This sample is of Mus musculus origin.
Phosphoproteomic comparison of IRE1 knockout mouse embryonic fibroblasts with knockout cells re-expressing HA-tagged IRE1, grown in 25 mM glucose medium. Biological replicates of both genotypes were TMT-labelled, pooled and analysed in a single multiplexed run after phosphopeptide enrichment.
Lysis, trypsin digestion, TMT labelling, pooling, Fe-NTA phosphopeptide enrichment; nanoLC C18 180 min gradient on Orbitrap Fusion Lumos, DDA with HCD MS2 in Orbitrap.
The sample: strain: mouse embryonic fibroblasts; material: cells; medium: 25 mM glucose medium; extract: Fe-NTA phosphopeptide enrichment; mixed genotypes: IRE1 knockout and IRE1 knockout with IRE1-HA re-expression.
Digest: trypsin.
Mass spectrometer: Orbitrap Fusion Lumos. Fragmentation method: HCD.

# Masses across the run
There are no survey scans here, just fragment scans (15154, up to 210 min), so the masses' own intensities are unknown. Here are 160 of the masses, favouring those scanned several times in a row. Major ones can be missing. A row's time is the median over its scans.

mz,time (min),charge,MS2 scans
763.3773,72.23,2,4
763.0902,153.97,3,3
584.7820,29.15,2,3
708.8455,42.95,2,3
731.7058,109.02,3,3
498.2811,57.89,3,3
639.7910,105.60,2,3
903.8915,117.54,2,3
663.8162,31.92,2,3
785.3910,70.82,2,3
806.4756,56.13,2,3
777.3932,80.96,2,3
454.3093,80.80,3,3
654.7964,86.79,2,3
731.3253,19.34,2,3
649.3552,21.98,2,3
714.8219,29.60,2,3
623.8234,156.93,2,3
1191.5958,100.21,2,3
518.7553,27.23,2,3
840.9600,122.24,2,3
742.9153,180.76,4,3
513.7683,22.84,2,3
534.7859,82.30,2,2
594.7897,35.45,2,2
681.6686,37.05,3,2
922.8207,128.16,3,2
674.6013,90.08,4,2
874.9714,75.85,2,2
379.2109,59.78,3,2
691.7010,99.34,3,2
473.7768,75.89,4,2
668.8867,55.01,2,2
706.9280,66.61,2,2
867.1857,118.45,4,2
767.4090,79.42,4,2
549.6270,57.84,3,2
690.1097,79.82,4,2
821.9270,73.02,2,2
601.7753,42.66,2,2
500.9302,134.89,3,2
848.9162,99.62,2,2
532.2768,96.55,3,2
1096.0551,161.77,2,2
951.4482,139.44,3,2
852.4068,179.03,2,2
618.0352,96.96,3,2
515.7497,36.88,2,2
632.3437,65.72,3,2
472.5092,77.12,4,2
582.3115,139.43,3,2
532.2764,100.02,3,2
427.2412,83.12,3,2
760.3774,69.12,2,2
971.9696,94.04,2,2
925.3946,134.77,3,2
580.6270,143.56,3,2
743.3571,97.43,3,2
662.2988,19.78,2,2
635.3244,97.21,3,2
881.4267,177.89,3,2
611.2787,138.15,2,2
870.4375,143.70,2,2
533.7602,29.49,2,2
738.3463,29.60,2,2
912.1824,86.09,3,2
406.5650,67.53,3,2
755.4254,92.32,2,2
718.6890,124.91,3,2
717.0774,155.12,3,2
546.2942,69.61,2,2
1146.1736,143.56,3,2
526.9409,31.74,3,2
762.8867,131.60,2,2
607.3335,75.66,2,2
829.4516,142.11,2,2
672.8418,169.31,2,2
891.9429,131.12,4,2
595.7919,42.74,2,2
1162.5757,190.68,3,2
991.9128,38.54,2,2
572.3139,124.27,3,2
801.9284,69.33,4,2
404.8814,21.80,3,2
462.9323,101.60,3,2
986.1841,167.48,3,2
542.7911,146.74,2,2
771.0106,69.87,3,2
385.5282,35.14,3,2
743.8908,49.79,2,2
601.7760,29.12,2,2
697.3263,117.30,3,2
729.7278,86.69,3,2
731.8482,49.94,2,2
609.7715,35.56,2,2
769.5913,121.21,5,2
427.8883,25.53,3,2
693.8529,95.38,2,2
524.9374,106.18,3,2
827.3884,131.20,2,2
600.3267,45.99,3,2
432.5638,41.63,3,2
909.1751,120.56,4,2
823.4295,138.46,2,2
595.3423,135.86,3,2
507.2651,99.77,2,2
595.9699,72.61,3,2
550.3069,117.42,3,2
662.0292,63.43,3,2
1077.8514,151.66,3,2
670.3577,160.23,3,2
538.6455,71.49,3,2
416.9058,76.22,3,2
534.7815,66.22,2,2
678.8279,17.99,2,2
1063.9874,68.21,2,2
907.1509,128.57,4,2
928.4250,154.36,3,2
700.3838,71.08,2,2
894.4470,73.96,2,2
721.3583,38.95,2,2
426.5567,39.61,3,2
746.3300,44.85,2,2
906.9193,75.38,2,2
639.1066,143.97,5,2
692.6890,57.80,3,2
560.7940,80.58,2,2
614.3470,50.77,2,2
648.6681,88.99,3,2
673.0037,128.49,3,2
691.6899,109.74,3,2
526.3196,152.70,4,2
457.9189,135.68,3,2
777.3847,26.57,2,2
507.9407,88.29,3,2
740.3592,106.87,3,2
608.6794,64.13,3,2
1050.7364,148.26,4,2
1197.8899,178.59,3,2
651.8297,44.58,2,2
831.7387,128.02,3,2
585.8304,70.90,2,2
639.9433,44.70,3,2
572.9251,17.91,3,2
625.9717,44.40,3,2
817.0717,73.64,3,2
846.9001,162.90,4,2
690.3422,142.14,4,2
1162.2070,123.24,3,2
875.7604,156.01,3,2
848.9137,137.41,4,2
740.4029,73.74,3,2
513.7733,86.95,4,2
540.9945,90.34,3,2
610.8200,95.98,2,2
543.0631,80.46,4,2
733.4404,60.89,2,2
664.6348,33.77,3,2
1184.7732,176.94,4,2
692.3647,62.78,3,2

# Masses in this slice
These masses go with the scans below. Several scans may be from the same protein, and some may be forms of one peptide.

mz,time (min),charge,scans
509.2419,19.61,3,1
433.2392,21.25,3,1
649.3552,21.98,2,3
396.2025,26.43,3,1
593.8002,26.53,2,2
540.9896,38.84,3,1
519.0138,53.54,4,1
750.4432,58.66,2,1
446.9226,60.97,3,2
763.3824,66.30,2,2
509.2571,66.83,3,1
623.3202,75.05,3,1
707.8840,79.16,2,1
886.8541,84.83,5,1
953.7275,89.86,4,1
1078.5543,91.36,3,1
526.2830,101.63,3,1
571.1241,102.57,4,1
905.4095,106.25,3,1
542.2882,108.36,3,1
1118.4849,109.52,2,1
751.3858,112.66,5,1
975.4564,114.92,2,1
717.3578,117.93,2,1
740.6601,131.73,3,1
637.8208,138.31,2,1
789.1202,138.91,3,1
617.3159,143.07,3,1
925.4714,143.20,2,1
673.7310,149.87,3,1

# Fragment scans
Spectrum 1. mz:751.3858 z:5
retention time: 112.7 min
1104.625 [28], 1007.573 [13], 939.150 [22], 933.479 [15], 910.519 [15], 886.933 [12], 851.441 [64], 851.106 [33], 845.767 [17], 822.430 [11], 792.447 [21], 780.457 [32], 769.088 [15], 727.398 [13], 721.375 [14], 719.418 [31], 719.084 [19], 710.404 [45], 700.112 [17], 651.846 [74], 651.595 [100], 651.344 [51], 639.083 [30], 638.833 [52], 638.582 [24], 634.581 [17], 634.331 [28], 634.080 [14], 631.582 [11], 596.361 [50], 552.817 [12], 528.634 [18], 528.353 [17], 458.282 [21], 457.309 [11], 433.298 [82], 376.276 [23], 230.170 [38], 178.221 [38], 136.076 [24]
Ranked matches:
  (tmt)-ARPPEPRPPSTPAPPVRDSC(cam)SS(ph)PPSLNYGK(tmt) 0.55
  (tmt)-ARPPEPRPPSTPAPPVRDS(ph)C(cam)SSPPSLNYGK(tmt) 0.15
  (tmt)-ARPPEPRPPSTPAPPVRDSC(cam)S(ph)SPPSLNYGK(tmt) 0.15
The site of the modification is ambiguous.
From: Protein Shroom2 (Shroom2, A2ALU4)
Labelled peaks (best match):
m/z 433.298: y2
m/z 596.361: y3
m/z 710.404: y4
m/z 230.170: cleaved tag
m/z 780.457: b5
m/z 1104.625: y8
m/z 136.076: imm(Y)
m/z 376.276: y1
m/z 792.447: b13++
m/z 528.634: b13+++
m/z 910.519: y6
m/z 1007.573: y7
m/z 552.817: y8++
m/z 457.309: b2

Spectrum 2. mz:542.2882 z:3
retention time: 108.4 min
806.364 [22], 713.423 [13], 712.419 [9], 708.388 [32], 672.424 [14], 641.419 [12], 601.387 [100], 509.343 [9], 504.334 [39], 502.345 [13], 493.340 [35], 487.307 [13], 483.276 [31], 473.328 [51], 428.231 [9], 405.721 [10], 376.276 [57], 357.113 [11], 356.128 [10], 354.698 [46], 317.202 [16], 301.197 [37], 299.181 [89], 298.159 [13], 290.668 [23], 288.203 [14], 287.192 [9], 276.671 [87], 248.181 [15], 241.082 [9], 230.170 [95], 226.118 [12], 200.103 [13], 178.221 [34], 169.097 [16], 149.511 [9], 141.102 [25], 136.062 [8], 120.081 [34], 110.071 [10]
Ranked matches:
  (tmt)-SPS(ph)PQFAPQK(tmt) 0.98
From: Protein Shroom2 (Shroom2, A2ALU4)
Labelled peaks:
m/z 601.387: y3
m/z 230.170: cleaved tag
m/z 376.276: y1
m/z 504.334: y2
m/z 301.197: y3++
m/z 120.081: imm(F)
m/z 708.388: b5-H3PO4
m/z 483.276: b3-H3PO4
m/z 806.364: b5
m/z 317.202: b1
m/z 672.424: y4
m/z 487.307: y2-NH3

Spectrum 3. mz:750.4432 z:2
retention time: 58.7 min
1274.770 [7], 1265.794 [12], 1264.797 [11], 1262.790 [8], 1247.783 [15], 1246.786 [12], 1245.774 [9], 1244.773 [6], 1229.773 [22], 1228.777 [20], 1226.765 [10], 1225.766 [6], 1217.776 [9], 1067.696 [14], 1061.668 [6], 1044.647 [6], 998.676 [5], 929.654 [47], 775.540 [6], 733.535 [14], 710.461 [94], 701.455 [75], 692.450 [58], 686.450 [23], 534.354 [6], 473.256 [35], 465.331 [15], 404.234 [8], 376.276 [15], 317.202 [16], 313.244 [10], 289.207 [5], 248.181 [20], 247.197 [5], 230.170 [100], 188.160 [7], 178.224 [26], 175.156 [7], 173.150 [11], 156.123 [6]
Ranked matches:
  (tmt)-SSS(ph)PVK(tmt)K(tmt) 0.99
From: Microtubule-associated protein 1B (Map1b, P14873) (or a close relative)
Labelled peaks:
m/z 230.170: cleaved tag
m/z 701.455: precursor-H3PO4++
m/z 929.654: y4
m/z 473.256: b3-H3PO4
m/z 317.202: b1
m/z 465.331: y4++
m/z 376.276: y1
m/z 733.535: y2
m/z 404.234: b2
m/z 289.207: a1
m/z 998.676: y5-H3PO4

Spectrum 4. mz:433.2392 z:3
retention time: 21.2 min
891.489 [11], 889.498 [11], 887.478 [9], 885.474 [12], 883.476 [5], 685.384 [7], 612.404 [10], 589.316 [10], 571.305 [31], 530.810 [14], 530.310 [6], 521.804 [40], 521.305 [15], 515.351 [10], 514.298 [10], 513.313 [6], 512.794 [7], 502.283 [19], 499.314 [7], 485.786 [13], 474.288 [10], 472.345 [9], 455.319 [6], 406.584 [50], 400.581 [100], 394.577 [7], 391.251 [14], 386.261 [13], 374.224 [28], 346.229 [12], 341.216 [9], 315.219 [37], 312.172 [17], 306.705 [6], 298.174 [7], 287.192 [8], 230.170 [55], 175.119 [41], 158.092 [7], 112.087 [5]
Ranked matches:
  (tmt)-GSQS(ph)PK(tmt)R 0.98
From: Thyroid hormone receptor-associated protein 3 (Thrap3, Q569Z6)
Labelled peaks:
m/z 400.581: precursor-H3PO4+++
m/z 230.170: cleaved tag
m/z 175.119: y1
m/z 315.219: y3++
m/z 571.305: b4-H3PO4
m/z 374.224: b2
m/z 502.283: b3
m/z 346.229: a2
m/z 515.351: y2-NH3
m/z 612.404: y3-NH3
m/z 474.288: a3
m/z 287.192: b1
m/z 158.092: y1-NH3
m/z 513.313: b6-H3PO4++
m/z 306.705: y3-NH3++
m/z 455.319: int(PK(tmt))
m/z 112.087: imm(R-NH3)

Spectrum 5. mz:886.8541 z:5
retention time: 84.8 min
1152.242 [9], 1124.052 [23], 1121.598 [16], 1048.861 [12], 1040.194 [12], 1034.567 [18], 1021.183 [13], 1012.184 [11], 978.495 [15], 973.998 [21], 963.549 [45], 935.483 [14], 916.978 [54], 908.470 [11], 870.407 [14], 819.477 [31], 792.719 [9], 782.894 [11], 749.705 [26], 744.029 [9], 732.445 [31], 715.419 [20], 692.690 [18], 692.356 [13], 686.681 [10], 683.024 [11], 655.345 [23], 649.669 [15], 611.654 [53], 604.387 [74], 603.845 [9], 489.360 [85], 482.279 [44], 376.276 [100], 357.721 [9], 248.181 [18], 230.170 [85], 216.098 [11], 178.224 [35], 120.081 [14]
Ranked matches:
  (tmt)-SSSK(tmt)DSRPSQAAGDNQGDEAK(tmt)EQTFSGGTSQDIK(tmt) 0.99
From: Thyroid hormone receptor-associated protein 3 (Thrap3, Q569Z6)
Labelled peaks:
m/z 376.276: y1
m/z 489.360: y2
m/z 230.170: cleaved tag
m/z 604.387: y3
m/z 916.978: b14++
m/z 611.654: b14+++
m/z 963.549: b5
m/z 482.279: b5++
m/z 732.445: y4
m/z 819.477: y5
m/z 749.705: b18+++
m/z 1124.052: b18++
m/z 973.998: b15++
m/z 715.419: y4-NH3
m/z 692.690: b16+++ 13C
m/z 1034.567: y8
m/z 1121.598: y9
m/z 978.495: b22+++
m/z 649.669: b15+++
m/z 120.081: imm(F)
m/z 935.483: b21+++
m/z 1021.183: b23+++
m/z 692.356: b16+++
m/z 908.470: b14-NH3++
m/z 216.098: int(SQ)
m/z 357.721: y4-H2O++
m/z 792.719: b19+++
m/z 603.845: b7++

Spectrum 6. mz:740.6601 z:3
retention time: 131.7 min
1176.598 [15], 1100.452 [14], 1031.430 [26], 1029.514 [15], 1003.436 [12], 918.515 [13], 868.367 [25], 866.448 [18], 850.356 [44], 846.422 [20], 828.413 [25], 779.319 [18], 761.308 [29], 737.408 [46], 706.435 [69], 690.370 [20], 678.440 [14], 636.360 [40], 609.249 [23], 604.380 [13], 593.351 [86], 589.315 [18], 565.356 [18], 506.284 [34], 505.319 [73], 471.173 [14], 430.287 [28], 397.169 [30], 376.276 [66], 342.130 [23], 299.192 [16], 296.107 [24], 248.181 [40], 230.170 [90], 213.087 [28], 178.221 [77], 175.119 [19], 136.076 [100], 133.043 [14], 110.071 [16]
Ranked matches:
  (tmt)-S(ph)PDTSAYC(cam)YETMEK(tmt) 0.99
From: Microtubule-associated protein 1B (Map1b, P14873)
Labelled peaks:
m/z 136.076: imm(Y)
m/z 230.170: cleaved tag
m/z 505.319: y2
m/z 376.276: y1
m/z 737.408: y4
m/z 850.356: b6-H2O
m/z 636.360: y3
m/z 397.169: b1
m/z 1031.430: b7
m/z 868.367: b6
m/z 609.249: b3
m/z 779.319: b5-H2O
m/z 866.448: y5
m/z 1029.514: y6
m/z 133.043: imm(C(cam))
m/z 1003.436: a7

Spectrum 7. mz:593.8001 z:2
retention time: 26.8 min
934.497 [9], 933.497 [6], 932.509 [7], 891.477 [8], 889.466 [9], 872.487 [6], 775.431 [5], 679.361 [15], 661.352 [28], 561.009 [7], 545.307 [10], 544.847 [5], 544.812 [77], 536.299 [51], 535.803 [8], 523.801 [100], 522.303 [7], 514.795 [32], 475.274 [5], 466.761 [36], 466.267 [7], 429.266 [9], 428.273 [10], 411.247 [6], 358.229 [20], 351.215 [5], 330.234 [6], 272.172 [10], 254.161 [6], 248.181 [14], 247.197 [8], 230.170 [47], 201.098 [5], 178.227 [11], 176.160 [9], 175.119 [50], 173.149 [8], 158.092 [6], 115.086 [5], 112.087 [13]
Ranked matches:
  (tmt)-QAYS(ph)PRR 0.90
From: Thyroid hormone receptor-associated protein 3 (Thrap3, Q569Z6)
Labelled peaks:
m/z 544.812: precursor-H3PO4++
m/z 175.119: y1
m/z 230.170: cleaved tag
m/z 661.352: b4-H3PO4
m/z 358.229: b1
m/z 112.087: imm(R-NH3)
m/z 428.273: y3
m/z 429.266: b2
m/z 158.092: y1-NH3
m/z 330.234: a1
m/z 411.247: y3-NH3

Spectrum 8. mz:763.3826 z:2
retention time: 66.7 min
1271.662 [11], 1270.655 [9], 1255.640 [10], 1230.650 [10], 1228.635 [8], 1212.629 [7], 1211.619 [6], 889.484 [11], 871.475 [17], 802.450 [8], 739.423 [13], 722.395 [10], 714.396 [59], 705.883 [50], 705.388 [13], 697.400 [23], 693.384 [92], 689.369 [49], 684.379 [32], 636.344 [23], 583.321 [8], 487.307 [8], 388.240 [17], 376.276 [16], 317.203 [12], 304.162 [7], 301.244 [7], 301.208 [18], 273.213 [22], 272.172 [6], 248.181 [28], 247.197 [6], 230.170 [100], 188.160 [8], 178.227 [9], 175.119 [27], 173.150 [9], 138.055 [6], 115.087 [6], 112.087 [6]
Ranked matches:
  (tmt)-ASVSDLS(ph)PRER 0.99
From: Thyroid hormone receptor-associated protein 3 (Thrap3, Q569Z6)
Labelled peaks:
m/z 230.170: cleaved tag
m/z 714.396: precursor-H3PO4++
m/z 689.369: b5
m/z 175.119: y1
m/z 273.213: a1
m/z 301.208: b1
m/z 871.475: b7-H3PO4
m/z 388.240: b2
m/z 739.423: y6-H3PO4
m/z 802.450: b6
m/z 487.307: b3
m/z 304.162: y2
m/z 112.087: imm(R-NH3)

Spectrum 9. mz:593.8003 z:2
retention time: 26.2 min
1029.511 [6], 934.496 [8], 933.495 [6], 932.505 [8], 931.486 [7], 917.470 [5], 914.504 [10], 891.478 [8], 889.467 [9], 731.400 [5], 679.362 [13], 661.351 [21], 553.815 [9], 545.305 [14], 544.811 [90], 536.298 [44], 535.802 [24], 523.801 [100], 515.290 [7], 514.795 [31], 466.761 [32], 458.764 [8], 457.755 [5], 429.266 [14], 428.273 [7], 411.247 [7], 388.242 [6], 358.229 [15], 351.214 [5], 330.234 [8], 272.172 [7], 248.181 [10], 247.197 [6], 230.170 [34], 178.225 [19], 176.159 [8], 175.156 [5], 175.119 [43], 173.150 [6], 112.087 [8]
Same precursor as scan 7. Recurring here: that scan's b1, b2, y1 and y3.
Ranked matches:
  (tmt)-QAYS(ph)PRR 0.90
From: Thyroid hormone receptor-associated protein 3 (Thrap3, Q569Z6)
Labelled peaks:
m/z 544.811: precursor-H3PO4++
m/z 175.119: y1
m/z 230.170: cleaved tag
m/z 661.351: b4-H3PO4
m/z 358.229: b1
m/z 429.266: b2
m/z 914.504: b6-H3PO4
m/z 112.087: imm(R-NH3)
m/z 330.234: a1
m/z 428.273: y3
m/z 411.247: b2-H2O
m/z 457.755: b6-H3PO4++
m/z 731.400: y6-H3PO4

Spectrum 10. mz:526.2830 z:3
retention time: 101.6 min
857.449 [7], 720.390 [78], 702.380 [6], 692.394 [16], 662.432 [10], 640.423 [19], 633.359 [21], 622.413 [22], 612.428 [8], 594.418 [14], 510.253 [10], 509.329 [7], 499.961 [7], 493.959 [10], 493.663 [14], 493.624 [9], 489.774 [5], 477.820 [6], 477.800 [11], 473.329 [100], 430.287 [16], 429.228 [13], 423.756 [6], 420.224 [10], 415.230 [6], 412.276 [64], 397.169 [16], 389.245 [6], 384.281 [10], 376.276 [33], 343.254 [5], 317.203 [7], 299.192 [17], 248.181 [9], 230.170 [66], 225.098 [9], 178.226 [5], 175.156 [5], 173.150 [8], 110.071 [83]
Ranked matches:
  (tmt)-S(ph)IPIHSC(cam)PK(tmt) 0.99
From: Optineurin (Optn, Q8K3K8)
Labelled peaks:
m/z 473.329: y2
m/z 110.071: imm(H)
m/z 720.390: b4
m/z 230.170: cleaved tag
m/z 412.276: b2-H3PO4
m/z 376.276: y1
m/z 622.413: b4-H3PO4
m/z 633.359: y3
m/z 397.169: b1
m/z 692.394: a4
m/z 429.228: b5++
m/z 510.253: b2
m/z 420.224: b5-H2O++
m/z 493.959: precursor-H3PO4+++ 13C
m/z 225.098: int(HS)
m/z 493.624: precursor-H3PO4+++
m/z 509.329: b3-H3PO4
m/z 857.449: b5
m/z 423.756: b6-H3PO4++
m/z 702.380: b4-H2O

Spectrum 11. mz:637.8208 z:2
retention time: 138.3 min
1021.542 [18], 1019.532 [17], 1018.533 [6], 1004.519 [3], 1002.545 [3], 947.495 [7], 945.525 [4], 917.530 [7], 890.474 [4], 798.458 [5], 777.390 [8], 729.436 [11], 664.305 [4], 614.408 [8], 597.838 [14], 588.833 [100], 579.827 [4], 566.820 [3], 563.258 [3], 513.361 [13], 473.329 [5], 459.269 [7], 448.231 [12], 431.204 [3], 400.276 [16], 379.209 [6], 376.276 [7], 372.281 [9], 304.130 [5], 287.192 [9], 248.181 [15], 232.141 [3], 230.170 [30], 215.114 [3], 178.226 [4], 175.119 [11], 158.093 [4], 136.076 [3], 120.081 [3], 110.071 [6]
Ranked matches:
  (tmt)-GIITDS(ph)FGR 0.50
  (tmt)-GILTDS(ph)FGR 0.50
Leucine and isoleucine cannot be told apart here.
From: Cerebral cavernous malformations protein 2 homolog (Ccm2, Q8K2Y9)
Labelled peaks (best match):
m/z 588.833: precursor-H3PO4++
m/z 230.170: cleaved tag
m/z 400.276: b2
m/z 513.361: b3
m/z 448.231: y4-H3PO4
m/z 729.436: b5
m/z 175.119: y1
m/z 287.192: b1
m/z 372.281: a2
m/z 777.390: y7-H3PO4
m/z 614.408: b4
m/z 379.209: y3
m/z 798.458: b6-H3PO4
m/z 158.093: y1-NH3
m/z 664.305: y6-H3PO4
m/z 945.525: b7-H3PO4
m/z 890.474: y8-H3PO4
m/z 232.141: y2
m/z 120.081: imm(F)
m/z 1002.545: b8-H3PO4
m/z 215.114: y2-NH3
m/z 563.258: y5-H3PO4

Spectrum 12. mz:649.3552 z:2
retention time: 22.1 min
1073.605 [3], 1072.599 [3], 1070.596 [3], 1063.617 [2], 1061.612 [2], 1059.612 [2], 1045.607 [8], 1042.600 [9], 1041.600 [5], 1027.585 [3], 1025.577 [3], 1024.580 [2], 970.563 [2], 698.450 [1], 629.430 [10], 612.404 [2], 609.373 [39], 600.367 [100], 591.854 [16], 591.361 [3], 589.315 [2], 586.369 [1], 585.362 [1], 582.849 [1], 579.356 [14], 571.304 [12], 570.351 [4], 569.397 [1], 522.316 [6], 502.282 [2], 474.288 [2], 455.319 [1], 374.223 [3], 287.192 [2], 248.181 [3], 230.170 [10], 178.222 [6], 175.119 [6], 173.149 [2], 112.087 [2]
Same neutral mass as scan 4, in a different charge state. Recurring here: that scan's b1, b2, b3 and y1.
Ranked matches:
  (tmt)-GSQS(ph)PK(tmt)R 0.98
From: Thyroid hormone receptor-associated protein 3 (Thrap3, Q569Z6)
Labelled peaks:
m/z 600.367: precursor-H3PO4++
m/z 571.304: b4-H3PO4
m/z 629.430: y3
m/z 230.170: cleaved tag
m/z 175.119: y1
m/z 374.223: b2
m/z 612.404: y3-NH3
m/z 502.282: b3
m/z 287.192: b1
m/z 112.087: imm(R-NH3)
m/z 474.288: a3
m/z 698.450: y4-H3PO4
m/z 455.319: int(PK(tmt))

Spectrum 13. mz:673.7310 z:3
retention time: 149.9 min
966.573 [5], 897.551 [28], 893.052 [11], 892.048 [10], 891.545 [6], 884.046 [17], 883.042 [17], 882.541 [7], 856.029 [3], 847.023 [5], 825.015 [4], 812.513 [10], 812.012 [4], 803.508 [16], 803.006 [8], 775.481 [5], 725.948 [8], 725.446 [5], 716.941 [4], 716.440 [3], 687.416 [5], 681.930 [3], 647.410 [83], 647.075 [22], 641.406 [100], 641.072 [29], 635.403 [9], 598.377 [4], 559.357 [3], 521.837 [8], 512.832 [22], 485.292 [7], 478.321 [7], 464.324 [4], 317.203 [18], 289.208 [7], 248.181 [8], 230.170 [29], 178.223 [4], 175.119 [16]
Ranked matches:
  (tmt)-SPALK(tmt)S(ph)PLQSVVVR 0.99
From: Thyroid hormone receptor-associated protein 3 (Thrap3, Q569Z6)
Labelled peaks:
m/z 641.072: precursor-H3PO4+++
m/z 230.170: cleaved tag
m/z 897.551: y8
m/z 512.832: b6-H3PO4++
m/z 317.203: b1
m/z 175.119: y1
m/z 725.948: b10-H3PO4++ 13C
m/z 803.006: y13-H3PO4++
m/z 478.321: b5++
m/z 289.208: a1
m/z 485.292: b3
m/z 725.446: b10-H3PO4++
m/z 687.416: y6
m/z 966.573: y9-H3PO4
m/z 598.377: b4
m/z 681.930: b9-H3PO4++
m/z 559.357: y5

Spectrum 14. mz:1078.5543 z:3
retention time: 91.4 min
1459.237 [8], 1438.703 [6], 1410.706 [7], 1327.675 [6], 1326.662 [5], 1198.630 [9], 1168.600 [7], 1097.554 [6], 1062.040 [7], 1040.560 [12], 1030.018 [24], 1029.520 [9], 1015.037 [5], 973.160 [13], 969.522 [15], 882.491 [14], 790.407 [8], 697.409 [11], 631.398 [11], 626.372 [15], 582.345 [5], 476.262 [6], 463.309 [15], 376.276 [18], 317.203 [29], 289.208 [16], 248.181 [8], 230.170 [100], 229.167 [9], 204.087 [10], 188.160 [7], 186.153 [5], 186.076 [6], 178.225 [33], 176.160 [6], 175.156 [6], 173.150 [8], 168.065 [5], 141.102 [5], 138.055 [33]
Ranked matches:
  (tmt)-SPPATGSAYGSSQK(tmt)EESAASGGAAYSK(tmt) 0.99
From: Thyroid hormone receptor-associated protein 3 (Thrap3, Q569Z6)
Labelled peaks:
m/z 230.170: cleaved tag
m/z 317.203: b1
m/z 376.276: y1
m/z 289.208: a1
m/z 969.522: y8
m/z 626.372: y3
m/z 463.309: y2
m/z 882.491: y7
m/z 973.160: y26+++
m/z 1040.560: y9
m/z 697.409: y4
m/z 1198.630: y11
m/z 1459.237: y26++
m/z 1410.706: y25++
m/z 1062.040: b17++
m/z 1168.600: y19++
m/z 1438.703: y13-H2O
m/z 1327.675: y12
m/z 1097.554: b18++
m/z 476.262: y8-H2O++
m/z 1015.037: y16++
m/z 1326.662: y23++
m/z 582.345: b4

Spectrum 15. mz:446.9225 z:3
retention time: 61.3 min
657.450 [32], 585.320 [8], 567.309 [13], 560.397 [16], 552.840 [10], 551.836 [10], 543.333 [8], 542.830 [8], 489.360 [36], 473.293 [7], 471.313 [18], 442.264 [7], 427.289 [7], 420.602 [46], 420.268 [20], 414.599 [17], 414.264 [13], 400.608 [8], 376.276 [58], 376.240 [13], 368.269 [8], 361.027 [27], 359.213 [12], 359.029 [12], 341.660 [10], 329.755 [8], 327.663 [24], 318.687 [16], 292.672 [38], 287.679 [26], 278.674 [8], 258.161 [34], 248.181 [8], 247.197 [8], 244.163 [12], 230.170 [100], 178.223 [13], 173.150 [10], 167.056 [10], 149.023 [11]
Ranked matches:
  (tmt)-ERS(ph)PALK(tmt) 0.99
From: Thyroid hormone receptor-associated protein 3 (Thrap3, Q569Z6)
Labelled peaks:
m/z 230.170: cleaved tag
m/z 376.276: y1
m/z 292.672: b3-H3PO4++
m/z 489.360: y2
m/z 258.161: b2++
m/z 657.450: y4
m/z 414.599: precursor-H3PO4+++ 13C
m/z 560.397: y3
m/z 414.264: precursor-H3PO4+++
m/z 359.213: b1
m/z 341.660: b3++

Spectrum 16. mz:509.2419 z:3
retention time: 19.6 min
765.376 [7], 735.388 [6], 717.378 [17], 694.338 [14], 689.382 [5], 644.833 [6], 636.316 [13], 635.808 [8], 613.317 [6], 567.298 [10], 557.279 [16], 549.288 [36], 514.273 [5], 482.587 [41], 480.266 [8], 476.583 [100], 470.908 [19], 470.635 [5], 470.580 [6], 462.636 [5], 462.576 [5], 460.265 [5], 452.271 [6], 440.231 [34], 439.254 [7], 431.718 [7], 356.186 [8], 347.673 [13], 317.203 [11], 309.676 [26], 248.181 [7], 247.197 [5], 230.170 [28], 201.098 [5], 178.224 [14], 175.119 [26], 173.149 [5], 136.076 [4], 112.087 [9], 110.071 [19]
Ranked matches:
  (tmt)-SYS(ph)PAHNRER 0.99
From: Thyroid hormone receptor-associated protein 3 (Thrap3, Q569Z6)
Labelled peaks:
m/z 476.583: precursor-H3PO4+++
m/z 549.288: b3-H3PO4
m/z 440.231: y7++
m/z 230.170: cleaved tag
m/z 175.119: y1
m/z 110.071: imm(H)
m/z 717.378: b5-H3PO4
m/z 557.279: y4-NH3
m/z 694.338: y5-NH3
m/z 347.673: y5-NH3++
m/z 317.203: b1
m/z 112.087: imm(R-NH3)
m/z 480.266: b2
m/z 356.186: y5++
m/z 431.718: y7-NH3++
m/z 765.376: y6-NH3
m/z 452.271: a2
m/z 460.265: y3
m/z 136.076: imm(Y)

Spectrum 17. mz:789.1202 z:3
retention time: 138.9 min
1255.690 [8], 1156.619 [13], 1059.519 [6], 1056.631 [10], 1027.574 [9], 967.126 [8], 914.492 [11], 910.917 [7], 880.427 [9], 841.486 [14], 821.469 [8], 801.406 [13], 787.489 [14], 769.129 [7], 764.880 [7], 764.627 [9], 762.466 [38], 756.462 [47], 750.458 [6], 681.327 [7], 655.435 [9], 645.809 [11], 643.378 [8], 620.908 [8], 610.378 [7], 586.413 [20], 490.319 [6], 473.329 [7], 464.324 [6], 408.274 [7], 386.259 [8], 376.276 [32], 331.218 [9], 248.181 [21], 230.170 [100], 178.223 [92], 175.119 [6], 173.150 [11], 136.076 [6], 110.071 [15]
Ranked matches:
  (tmt)-TNNNQILEVK(tmt)S(ph)PIK(tmt) 0.99
From: Protein AF-9 (Mllt3, A2AM29)
Labelled peaks:
m/z 230.170: cleaved tag
m/z 756.462: precursor-H3PO4+++
m/z 376.276: y1
m/z 586.413: y3
m/z 841.486: b11-H3PO4++
m/z 801.406: b5
m/z 1156.619: b8
m/z 914.492: b6
m/z 1027.574: b7
m/z 331.218: b1
m/z 655.435: y4-H3PO4
m/z 620.908: y7-H3PO4++
m/z 1255.690: b9

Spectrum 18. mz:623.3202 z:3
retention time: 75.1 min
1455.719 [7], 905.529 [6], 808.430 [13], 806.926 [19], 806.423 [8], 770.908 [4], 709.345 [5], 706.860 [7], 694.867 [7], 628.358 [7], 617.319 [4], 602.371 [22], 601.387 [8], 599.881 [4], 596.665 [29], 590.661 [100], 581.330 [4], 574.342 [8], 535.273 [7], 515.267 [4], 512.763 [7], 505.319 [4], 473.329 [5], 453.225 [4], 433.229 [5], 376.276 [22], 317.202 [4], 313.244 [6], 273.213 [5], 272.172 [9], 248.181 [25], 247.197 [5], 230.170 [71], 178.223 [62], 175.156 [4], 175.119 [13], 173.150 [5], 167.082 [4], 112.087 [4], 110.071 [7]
Ranked matches:
  (tmt)-SES(ph)GHRGFVPEK(tmt) 0.95
From: Thyroid hormone receptor-associated protein 3 (Thrap3, Q569Z6)
Labelled peaks:
m/z 590.661: precursor-H3PO4+++
m/z 230.170: cleaved tag
m/z 602.371: y3
m/z 376.276: y1
m/z 628.358: y9++
m/z 110.071: imm(H)
m/z 535.273: b8-H3PO4++
m/z 905.529: y6
m/z 709.345: b5-H3PO4
m/z 433.229: b6-H3PO4++
m/z 617.319: precursor-H2O+++
m/z 317.202: b1
m/z 515.267: b3-H3PO4
m/z 112.087: imm(R-NH3)
m/z 505.319: y2

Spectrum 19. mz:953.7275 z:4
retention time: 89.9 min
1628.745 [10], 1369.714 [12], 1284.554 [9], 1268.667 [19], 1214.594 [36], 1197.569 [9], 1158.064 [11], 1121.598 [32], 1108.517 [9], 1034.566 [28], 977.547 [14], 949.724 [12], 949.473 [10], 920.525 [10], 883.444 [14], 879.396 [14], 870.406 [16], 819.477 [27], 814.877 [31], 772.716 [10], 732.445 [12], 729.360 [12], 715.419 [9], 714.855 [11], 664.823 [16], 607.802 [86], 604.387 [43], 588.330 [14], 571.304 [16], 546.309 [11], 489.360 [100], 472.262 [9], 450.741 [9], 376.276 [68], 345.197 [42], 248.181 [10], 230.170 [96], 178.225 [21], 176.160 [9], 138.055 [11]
Compared with scan 5, this peptide measures about 618.35 Da lighter. Recurring here: that scan's y1, y2, y3, y4, y5, y8 and y9. Moved by the same mass, divided by the ion's charge: that scan's b5 to 345.197 (b1 here), b14++ to 607.802 (b10++ here), b15++ to 664.823 (b11++ here), b18++ to 814.877 (b14++ here), b21+++ to 729.360 (b17+++ here).
Ranked matches:
  (tmt)-DSRPSQAAGDNQGDEAK(tmt)EQTFSGGTSQDIK(tmt) 0.99
From: Thyroid hormone receptor-associated protein 3 (Thrap3, Q569Z6)
Labelled peaks:
m/z 489.360: y2
m/z 230.170: cleaved tag
m/z 607.802: b10++
m/z 376.276: y1
m/z 604.387: y3
m/z 345.197: b1
m/z 1214.594: b10
m/z 1121.598: y9
m/z 814.877: b14++
m/z 1034.566: y8
m/z 819.477: y5
m/z 1268.667: y10
m/z 571.304: b3-NH3
m/z 664.823: b11++
m/z 883.444: b6-NH3
m/z 879.396: b15++
m/z 977.547: y7
m/z 588.330: b3
m/z 949.724: precursor-NH3++++ 13C
m/z 1369.714: y11
m/z 732.445: y4
m/z 729.360: b17+++
m/z 1158.064: b18++
m/z 920.525: y6
m/z 1628.745: b14
m/z 949.473: precursor-NH3++++
m/z 450.741: b6++
m/z 1197.569: b10-NH3
m/z 1108.517: b28+++
m/z 715.419: y4-NH3

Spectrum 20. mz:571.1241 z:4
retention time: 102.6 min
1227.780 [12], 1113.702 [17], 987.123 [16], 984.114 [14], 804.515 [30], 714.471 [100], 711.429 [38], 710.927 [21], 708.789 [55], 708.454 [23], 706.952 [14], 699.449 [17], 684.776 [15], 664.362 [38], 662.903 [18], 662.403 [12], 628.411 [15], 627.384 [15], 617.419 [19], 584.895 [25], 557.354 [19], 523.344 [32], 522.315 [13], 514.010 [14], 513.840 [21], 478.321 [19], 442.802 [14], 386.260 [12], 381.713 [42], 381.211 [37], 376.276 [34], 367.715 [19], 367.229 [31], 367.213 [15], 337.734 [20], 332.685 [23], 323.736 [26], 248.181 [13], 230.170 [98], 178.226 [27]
Ranked matches:
  (tmt)-SK(tmt)PLAASPK(tmt)PGALK(tmt) 0.99
From: Microtubule-associated protein 1B (Map1b, P14873)
Labelled peaks:
m/z 714.471: y5
m/z 230.170: cleaved tag
m/z 376.276: y1
m/z 523.344: b9+++
m/z 804.515: y12++
m/z 584.895: y7++
m/z 513.840: b6++
m/z 337.734: b2++
m/z 478.321: b5++
m/z 557.354: b7++
m/z 617.419: y4
m/z 699.449: y10++
m/z 1113.702: b7
m/z 628.411: y8++
m/z 442.802: b4++
m/z 386.260: b3++

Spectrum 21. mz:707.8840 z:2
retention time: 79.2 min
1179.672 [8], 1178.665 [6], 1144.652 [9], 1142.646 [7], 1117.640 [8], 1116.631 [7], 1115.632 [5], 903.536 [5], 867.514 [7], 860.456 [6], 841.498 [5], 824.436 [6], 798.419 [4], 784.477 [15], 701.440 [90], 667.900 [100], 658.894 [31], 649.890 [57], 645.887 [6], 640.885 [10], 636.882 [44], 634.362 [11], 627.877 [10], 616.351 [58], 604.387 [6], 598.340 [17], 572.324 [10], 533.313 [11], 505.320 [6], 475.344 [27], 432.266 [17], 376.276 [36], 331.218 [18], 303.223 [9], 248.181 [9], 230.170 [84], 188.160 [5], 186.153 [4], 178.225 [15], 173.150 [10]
Ranked matches:
  (tmt)-TTTT(ph)PEVK(tmt) 0.99
From: Microtubule-associated protein 1B (Map1b, P14873)
Labelled peaks:
m/z 701.440: y4
m/z 230.170: cleaved tag
m/z 616.351: b4-H3PO4
m/z 376.276: y1
m/z 658.894: precursor-H3PO4++
m/z 475.344: y2
m/z 331.218: b1
m/z 432.266: b2
m/z 784.477: y5-H3PO4
m/z 533.313: b3
m/z 303.223: a1
m/z 505.320: a3
m/z 604.387: y3

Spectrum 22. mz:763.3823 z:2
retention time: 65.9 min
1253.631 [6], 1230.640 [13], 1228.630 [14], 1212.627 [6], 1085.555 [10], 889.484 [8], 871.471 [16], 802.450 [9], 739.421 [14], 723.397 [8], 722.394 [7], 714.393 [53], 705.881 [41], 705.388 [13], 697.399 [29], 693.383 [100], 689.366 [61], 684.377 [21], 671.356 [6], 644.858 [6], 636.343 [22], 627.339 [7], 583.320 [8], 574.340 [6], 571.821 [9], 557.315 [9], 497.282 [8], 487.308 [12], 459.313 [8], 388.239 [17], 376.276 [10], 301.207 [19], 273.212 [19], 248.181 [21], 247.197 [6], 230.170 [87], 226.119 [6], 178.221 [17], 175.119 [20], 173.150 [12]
Same precursor as scan 8. The peaks in common include that scan's b1, b2, b3, b5, b6 and y1.
Ranked matches:
  (tmt)-ASVSDLS(ph)PRER 0.99
From: Thyroid hormone receptor-associated protein 3 (Thrap3, Q569Z6)
Labelled peaks:
m/z 230.170: cleaved tag
m/z 689.366: b5
m/z 714.393: precursor-H3PO4++
m/z 175.119: y1
m/z 273.212: a1
m/z 301.207: b1
m/z 388.239: b2
m/z 871.471: b7-H3PO4
m/z 739.421: y6-H3PO4
m/z 487.308: b3
m/z 802.450: b6
m/z 557.315: y4
m/z 459.313: a3
m/z 627.339: b10-H3PO4++
m/z 574.340: b4
m/z 671.356: b5-H2O

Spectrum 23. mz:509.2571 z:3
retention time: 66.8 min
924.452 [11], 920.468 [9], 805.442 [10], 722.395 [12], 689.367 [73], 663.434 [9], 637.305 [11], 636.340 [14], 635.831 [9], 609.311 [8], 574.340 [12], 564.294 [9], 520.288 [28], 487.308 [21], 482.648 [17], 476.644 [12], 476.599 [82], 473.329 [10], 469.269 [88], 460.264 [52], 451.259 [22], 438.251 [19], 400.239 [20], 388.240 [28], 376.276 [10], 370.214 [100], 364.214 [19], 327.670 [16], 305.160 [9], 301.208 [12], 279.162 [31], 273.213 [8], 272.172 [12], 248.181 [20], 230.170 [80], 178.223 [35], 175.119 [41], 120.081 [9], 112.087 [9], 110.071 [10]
The same neutral mass as scan 22, in a different charge state. Shared peaks include scan 22's b1, b2, b3, b4, b5 and y1.
Ranked matches:
  (tmt)-ASVSDLS(ph)PRER 0.99
From: Thyroid hormone receptor-associated protein 3 (Thrap3, Q569Z6)
Labelled peaks:
m/z 370.214: y6-H3PO4++
m/z 476.599: precursor-H3PO4+++
m/z 230.170: cleaved tag
m/z 689.367: b5
m/z 460.264: y3
m/z 175.119: y1
m/z 279.162: y4++
m/z 388.240: b2
m/z 487.308: b3
m/z 301.208: b1
m/z 574.340: b4
m/z 112.087: imm(R-NH3)
m/z 564.294: y10-H3PO4++
m/z 273.213: a1

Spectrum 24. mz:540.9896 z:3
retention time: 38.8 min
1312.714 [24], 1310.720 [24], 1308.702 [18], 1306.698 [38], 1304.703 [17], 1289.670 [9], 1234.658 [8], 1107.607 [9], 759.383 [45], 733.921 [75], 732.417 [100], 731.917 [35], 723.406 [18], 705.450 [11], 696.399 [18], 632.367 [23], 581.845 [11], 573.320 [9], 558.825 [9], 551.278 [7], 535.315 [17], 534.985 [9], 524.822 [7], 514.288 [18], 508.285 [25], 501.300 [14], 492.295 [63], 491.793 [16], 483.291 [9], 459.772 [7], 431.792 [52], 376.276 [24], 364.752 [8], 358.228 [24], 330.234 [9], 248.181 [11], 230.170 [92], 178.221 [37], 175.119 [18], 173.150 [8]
Ranked matches:
  (tmt)-QTNADK(tmt)EK(tmt) 0.99
From: Thyroid hormone receptor-associated protein 3 (Thrap3, Q569Z6)
Labelled peaks:
m/z 230.170: cleaved tag
m/z 431.792: y3++
m/z 759.383: b5
m/z 358.228: b1
m/z 376.276: y1
m/z 632.367: y7++
m/z 535.315: precursor-NH3+++
m/z 581.845: y6++
m/z 534.985: precursor-H2O+++
m/z 330.234: a1
m/z 558.825: b6++
m/z 573.320: b3
m/z 524.822: y5++

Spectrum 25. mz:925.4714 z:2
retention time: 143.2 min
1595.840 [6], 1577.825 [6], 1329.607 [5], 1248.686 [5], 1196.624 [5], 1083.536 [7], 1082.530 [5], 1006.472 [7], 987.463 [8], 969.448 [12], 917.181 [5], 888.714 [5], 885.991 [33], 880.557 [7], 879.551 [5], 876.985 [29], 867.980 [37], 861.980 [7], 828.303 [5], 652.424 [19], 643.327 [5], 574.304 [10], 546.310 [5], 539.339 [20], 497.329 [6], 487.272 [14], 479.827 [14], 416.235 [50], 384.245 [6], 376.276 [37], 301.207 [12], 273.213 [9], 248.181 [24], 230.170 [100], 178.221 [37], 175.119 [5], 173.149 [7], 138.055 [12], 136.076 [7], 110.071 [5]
Ranked matches:
  (tmt)-ADASS(ph)TENILYK(tmt) 0.75
  (tmt)-ADASST(ph)ENILYK(tmt) 0.20
The site of the modification is ambiguous.
From: Protein Shroom2 (Shroom2, A2ALU4)
Labelled peaks (best match):
m/z 230.170: cleaved tag
m/z 416.235: b2
m/z 376.276: y1
m/z 539.339: y2
m/z 652.424: y3
m/z 487.272: b3
m/z 301.207: b1
m/z 574.304: b4
m/z 273.213: a1
m/z 987.463: b8-H3PO4
m/z 136.076: imm(Y)
m/z 879.551: y5
m/z 643.327: b5-H3PO4
m/z 546.310: a4

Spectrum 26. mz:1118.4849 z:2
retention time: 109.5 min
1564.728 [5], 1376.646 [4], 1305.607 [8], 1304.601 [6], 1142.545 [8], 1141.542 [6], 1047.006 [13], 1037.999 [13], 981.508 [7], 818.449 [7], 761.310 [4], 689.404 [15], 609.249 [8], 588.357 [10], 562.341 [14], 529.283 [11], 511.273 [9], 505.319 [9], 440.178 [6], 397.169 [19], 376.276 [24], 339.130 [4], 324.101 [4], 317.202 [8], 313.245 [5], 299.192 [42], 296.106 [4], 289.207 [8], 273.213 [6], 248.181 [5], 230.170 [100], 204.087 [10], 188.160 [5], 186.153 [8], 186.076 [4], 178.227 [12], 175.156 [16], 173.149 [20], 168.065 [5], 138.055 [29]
Compared with scan 6, the neutral mass is about 16.00 Da heavier. Recurring here: that scan's b1, b3, y1 and y2.
Ranked matches:
  (tmt)-S(ph)PDTSAYC(cam)YETM(ox)EK(tmt) 0.90
From: Microtubule-associated protein 1B (Map1b, P14873)
Labelled peaks:
m/z 230.170: cleaved tag
m/z 376.276: y1
m/z 397.169: b1
m/z 689.404: y4-CH4SO
m/z 588.357: y3-CH4SO
m/z 505.319: y2
m/z 511.273: b3-H3PO4
m/z 609.249: b3
m/z 1142.545: y7-CH4SO 13C
m/z 1305.607: y8-CH4SO 13C
m/z 818.449: y5-CH4SO
m/z 981.508: y6-CH4SO
m/z 1141.542: y7-CH4SO
m/z 1304.601: y8-CH4SO

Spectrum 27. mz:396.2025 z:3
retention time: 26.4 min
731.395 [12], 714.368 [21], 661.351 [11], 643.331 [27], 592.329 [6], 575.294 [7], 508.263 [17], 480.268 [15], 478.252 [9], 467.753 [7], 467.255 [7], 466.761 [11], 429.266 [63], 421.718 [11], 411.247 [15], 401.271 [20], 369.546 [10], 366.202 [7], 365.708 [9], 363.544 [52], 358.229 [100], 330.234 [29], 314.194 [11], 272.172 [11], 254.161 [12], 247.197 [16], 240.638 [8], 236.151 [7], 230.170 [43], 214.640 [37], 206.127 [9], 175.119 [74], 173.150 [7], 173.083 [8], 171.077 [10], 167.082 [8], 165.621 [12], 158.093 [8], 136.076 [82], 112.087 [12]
The same neutral mass as scan 7, in a different charge state and at about the same time. The peaks in common include scan 7's b1, b2 and y1.
Ranked matches:
  (tmt)-QAYS(ph)PRR 0.98
From: Thyroid hormone receptor-associated protein 3 (Thrap3, Q569Z6)
Labelled peaks:
m/z 358.229: b1
m/z 136.076: imm(Y)
m/z 175.119: y1
m/z 429.266: b2
m/z 363.544: precursor-H3PO4+++
m/z 230.170: cleaved tag
m/z 214.640: y3++
m/z 330.234: a1
m/z 401.271: a2
m/z 411.247: y3-NH3
m/z 731.395: y6-H3PO4
m/z 112.087: imm(R-NH3)
m/z 254.161: int(PR)
m/z 661.351: b4-H3PO4
m/z 314.194: y2-NH3
m/z 206.127: y3-NH3++
m/z 158.093: y1-NH3
m/z 366.202: y6-H3PO4++
m/z 592.329: b3

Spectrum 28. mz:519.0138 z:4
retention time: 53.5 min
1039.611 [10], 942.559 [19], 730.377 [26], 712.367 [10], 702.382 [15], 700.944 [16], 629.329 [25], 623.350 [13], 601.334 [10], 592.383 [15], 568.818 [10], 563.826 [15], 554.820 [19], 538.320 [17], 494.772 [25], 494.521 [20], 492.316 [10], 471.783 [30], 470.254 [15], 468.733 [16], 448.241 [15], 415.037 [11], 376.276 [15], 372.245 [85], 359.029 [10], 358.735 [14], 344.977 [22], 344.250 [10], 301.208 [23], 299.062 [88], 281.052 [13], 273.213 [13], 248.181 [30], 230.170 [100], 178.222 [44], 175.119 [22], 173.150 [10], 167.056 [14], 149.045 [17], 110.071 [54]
Ranked matches:
  (tmt)-AAPC(cam)THS(ph)PPEK(tmt)PSR 0.99
From: Selenocysteine insertion sequence-binding protein 2-like (Secisbp2l, Q6A098)
Labelled peaks:
m/z 230.170: cleaved tag
m/z 372.245: b2
m/z 110.071: imm(H)
m/z 471.783: y6++
m/z 730.377: b5
m/z 494.772: precursor-H3PO4++++ 13C
m/z 629.329: b4
m/z 301.208: b1
m/z 175.119: y1
m/z 494.521: precursor-H3PO4++++
m/z 942.559: y6
m/z 554.820: y8-H3PO4++
m/z 468.733: b7-H3PO4++
m/z 702.382: a5
m/z 358.735: y4++
m/z 623.350: y9-H3PO4++
m/z 273.213: a1
m/z 601.334: a4
m/z 712.367: b5-H2O
m/z 344.250: a2
m/z 1039.611: y7

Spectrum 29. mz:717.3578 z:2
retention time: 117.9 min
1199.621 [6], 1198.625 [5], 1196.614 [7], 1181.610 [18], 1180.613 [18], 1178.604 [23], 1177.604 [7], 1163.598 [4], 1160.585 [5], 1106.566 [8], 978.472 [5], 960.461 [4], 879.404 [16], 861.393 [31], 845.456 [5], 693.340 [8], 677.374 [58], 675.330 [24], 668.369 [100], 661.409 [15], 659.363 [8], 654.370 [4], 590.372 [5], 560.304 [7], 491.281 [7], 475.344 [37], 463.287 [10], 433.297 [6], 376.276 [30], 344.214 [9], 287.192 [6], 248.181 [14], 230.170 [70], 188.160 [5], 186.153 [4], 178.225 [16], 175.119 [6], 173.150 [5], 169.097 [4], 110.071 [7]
Ranked matches:
  (tmt)-GGFS(ph)DADVK(tmt) 0.99
From: Thyroid hormone receptor-associated protein 3 (Thrap3, Q569Z6)
Labelled peaks:
m/z 668.369: precursor-H3PO4++
m/z 230.170: cleaved tag
m/z 475.344: y2
m/z 861.393: b7-H3PO4
m/z 376.276: y1
m/z 675.330: b5-H3PO4
m/z 661.409: y4
m/z 463.287: a3
m/z 344.214: b2
m/z 560.304: b4-H3PO4
m/z 491.281: b3
m/z 287.192: b1
m/z 590.372: y3
m/z 845.456: y6-H3PO4
m/z 960.461: b8-H3PO4

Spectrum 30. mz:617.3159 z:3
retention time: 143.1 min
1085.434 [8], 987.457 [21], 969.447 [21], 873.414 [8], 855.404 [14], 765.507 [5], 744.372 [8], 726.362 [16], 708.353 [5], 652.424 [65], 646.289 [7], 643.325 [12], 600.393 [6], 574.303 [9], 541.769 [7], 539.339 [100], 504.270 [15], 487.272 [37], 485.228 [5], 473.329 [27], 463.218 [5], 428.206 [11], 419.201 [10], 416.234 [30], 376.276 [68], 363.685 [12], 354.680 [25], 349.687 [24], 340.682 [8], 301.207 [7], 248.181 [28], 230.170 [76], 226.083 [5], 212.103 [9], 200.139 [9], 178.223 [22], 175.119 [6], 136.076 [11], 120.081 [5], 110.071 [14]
Ranked matches:
  (tmt)-ADASS(ph)TENILYK(tmt) 0.75
  (tmt)-ADASST(ph)ENILYK(tmt) 0.20
The site of the modification is ambiguous.
From: Protein Shroom2 (Shroom2, A2ALU4)
Labelled peaks (best match):
m/z 539.339: y2
m/z 230.170: cleaved tag
m/z 376.276: y1
m/z 652.424: y3
m/z 487.272: b3
m/z 416.234: b2
m/z 987.457: b8-H3PO4
m/z 643.325: b5-H3PO4
m/z 136.076: imm(Y)
m/z 574.303: b4
m/z 873.414: b7-H3PO4
m/z 1085.434: b8
m/z 744.372: b6-H3PO4
m/z 301.207: b1
m/z 765.507: y4

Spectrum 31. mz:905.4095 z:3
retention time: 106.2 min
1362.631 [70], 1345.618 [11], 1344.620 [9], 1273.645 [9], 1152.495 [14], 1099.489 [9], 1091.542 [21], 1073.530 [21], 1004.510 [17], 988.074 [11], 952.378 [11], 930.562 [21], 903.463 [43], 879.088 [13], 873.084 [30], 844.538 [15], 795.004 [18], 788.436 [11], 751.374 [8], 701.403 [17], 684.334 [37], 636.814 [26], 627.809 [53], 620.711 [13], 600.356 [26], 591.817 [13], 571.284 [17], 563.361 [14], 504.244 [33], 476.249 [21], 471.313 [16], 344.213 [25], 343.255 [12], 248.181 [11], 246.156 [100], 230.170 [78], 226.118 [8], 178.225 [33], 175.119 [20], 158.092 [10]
Ranked matches:
  (tmt)-NC(cam)PT(ph)PTRTDPISLSNC(cam)TEDAR 0.75
  (tmt)-NC(cam)PTPTRT(ph)DPISLSNC(cam)TEDAR 0.05
  (tmt)-NC(cam)PTPT(ph)RTDPISLSNC(cam)TEDAR 0.05
The site of the modification is ambiguous.
From: Optineurin (Optn, Q8K3K8)
Labelled peaks (best match):
m/z 246.156: y2
m/z 230.170: cleaved tag
m/z 1362.631: y12
m/z 627.809: b9-H3PO4++
m/z 684.334: b4-H3PO4
m/z 504.244: b2
m/z 344.213: b1
m/z 476.249: a2
m/z 175.119: y1
m/z 571.284: int(PTRTD)
m/z 1152.495: y10
m/z 1345.618: y12-NH3
m/z 952.378: y8
m/z 158.092: y1-NH3
m/z 1344.620: y12-H2O

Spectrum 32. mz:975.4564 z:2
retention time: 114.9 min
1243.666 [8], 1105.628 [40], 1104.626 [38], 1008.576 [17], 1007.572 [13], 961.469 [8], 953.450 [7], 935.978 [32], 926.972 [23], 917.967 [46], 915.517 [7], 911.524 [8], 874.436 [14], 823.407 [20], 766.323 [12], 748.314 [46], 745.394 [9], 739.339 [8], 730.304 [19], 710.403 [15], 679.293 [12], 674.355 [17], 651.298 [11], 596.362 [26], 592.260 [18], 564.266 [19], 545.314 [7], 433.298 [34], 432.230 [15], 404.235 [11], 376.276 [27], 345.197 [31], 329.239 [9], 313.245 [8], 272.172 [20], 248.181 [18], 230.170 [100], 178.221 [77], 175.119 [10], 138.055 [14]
Ranked matches:
  (tmt)-DSC(cam)SS(ph)PPSLNYGK(tmt) 0.98
From: Protein Shroom2 (Shroom2, A2ALU4)
Labelled peaks:
m/z 230.170: cleaved tag
m/z 748.314: b5-H3PO4
m/z 1105.628: y8 13C
m/z 1104.626: y8
m/z 433.298: y2
m/z 345.197: b1
m/z 376.276: y1
m/z 596.362: y3
m/z 564.266: a3
m/z 592.260: b3
m/z 710.403: y4
m/z 432.230: b2
m/z 1007.572: y7
m/z 679.293: b4
m/z 651.298: a4
m/z 404.235: a2

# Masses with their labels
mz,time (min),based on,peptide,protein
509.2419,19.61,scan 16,(tmt)-SYS(ph)PAHNRER,Thrap3
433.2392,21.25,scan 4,(tmt)-GSQS(ph)PK(tmt)R,Thrap3
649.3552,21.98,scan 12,(tmt)-GSQS(ph)PK(tmt)R,Thrap3
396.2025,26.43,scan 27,(tmt)-QAYS(ph)PRR,Thrap3
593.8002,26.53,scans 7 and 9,(tmt)-QAYS(ph)PRR,Thrap3
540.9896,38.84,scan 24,(tmt)-QTNADK(tmt)EK(tmt),Thrap3
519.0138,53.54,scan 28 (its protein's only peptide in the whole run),(tmt)-AAPC(cam)THS(ph)PPEK(tmt)PSR,Secisbp2l (rests on one peptide)
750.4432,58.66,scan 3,(tmt)-SSS(ph)PVK(tmt)K(tmt),Map1b (or a close relative)
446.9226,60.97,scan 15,(tmt)-ERS(ph)PALK(tmt),Thrap3
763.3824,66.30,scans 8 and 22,(tmt)-ASVSDLS(ph)PRER,Thrap3
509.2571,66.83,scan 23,(tmt)-ASVSDLS(ph)PRER,Thrap3
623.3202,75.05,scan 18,(tmt)-SES(ph)GHRGFVPEK(tmt),Thrap3
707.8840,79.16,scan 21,(tmt)-TTTT(ph)PEVK(tmt),Map1b
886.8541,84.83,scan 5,(tmt)-SSSK(tmt)DSRPSQAAGDNQGDEAK(tmt)EQTFSGGTSQDIK(tmt),Thrap3
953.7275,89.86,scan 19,(tmt)-DSRPSQAAGDNQGDEAK(tmt)EQTFSGGTSQDIK(tmt),Thrap3
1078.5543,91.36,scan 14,(tmt)-SPPATGSAYGSSQK(tmt)EESAASGGAAYSK(tmt),Thrap3
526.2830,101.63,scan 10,(tmt)-S(ph)IPIHSC(cam)PK(tmt),Optn
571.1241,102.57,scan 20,(tmt)-SK(tmt)PLAASPK(tmt)PGALK(tmt),Map1b
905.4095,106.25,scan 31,(tmt)-NC(cam)PT(ph)PTRTDPISLSNC(cam)TEDAR (site uncertain),Optn
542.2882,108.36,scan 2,(tmt)-SPS(ph)PQFAPQK(tmt),Shroom2
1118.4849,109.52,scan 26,(tmt)-S(ph)PDTSAYC(cam)YETM(ox)EK(tmt),Map1b
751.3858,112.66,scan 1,(tmt)-ARPPEPRPPSTPAPPVRDSC(cam)SS(ph)PPSLNYGK(tmt) (site uncertain),Shroom2
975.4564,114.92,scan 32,(tmt)-DSC(cam)SS(ph)PPSLNYGK(tmt),Shroom2
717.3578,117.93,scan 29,(tmt)-GGFS(ph)DADVK(tmt),Thrap3
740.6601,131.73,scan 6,(tmt)-S(ph)PDTSAYC(cam)YETMEK(tmt),Map1b
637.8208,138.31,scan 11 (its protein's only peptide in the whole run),(tmt)-GIITDS(ph)FGR (I or L uncertain),Ccm2 (rests on one peptide)
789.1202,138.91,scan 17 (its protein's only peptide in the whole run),(tmt)-TNNNQILEVK(tmt)S(ph)PIK(tmt),Mllt3 (rests on one peptide)
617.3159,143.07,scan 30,(tmt)-ADASS(ph)TENILYK(tmt) (site uncertain),Shroom2
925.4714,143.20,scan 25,(tmt)-ADASS(ph)TENILYK(tmt) (site uncertain),Shroom2
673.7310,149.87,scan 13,(tmt)-SPALK(tmt)S(ph)PLQSVVVR,Thrap3

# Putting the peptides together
- Scans 1, 2, 25, 30 and 32: 4 peptides of Protein Shroom2 (Shroom2, A2ALU4). These scans cover residues 232-243, 1041-1050 and 1144-1173 of its 1481 residues.
- Scans 3, 6, 20, 21 and 26: 4 peptides of Microtubule-associated protein 1B (Map1b, P14873). These scans cover residues 2030-2043, 2250-2256, 2261-2274 and 2298-2305 of its 2464 residues. 1 of the peptides could also come from a close relative.
- Scans 4, 5, 7, 8, 9, 12, 13, 14, 15, 16, 18, 19, 22, 23, 24, 27 and 29: 12 peptides of Thyroid hormone receptor-associated protein 3 (Thrap3, Q569Z6). These scans cover residues 53-62, 116-122, 182-215, 237-261, 320-346, 364-371, 376-384, 402-408 and 505-516 of its 951 residues.
- Scans 10 and 31: 2 peptides of Optineurin (Optn, Q8K3K8). These scans cover residues 207-227 and 556-564 of its 584 residues.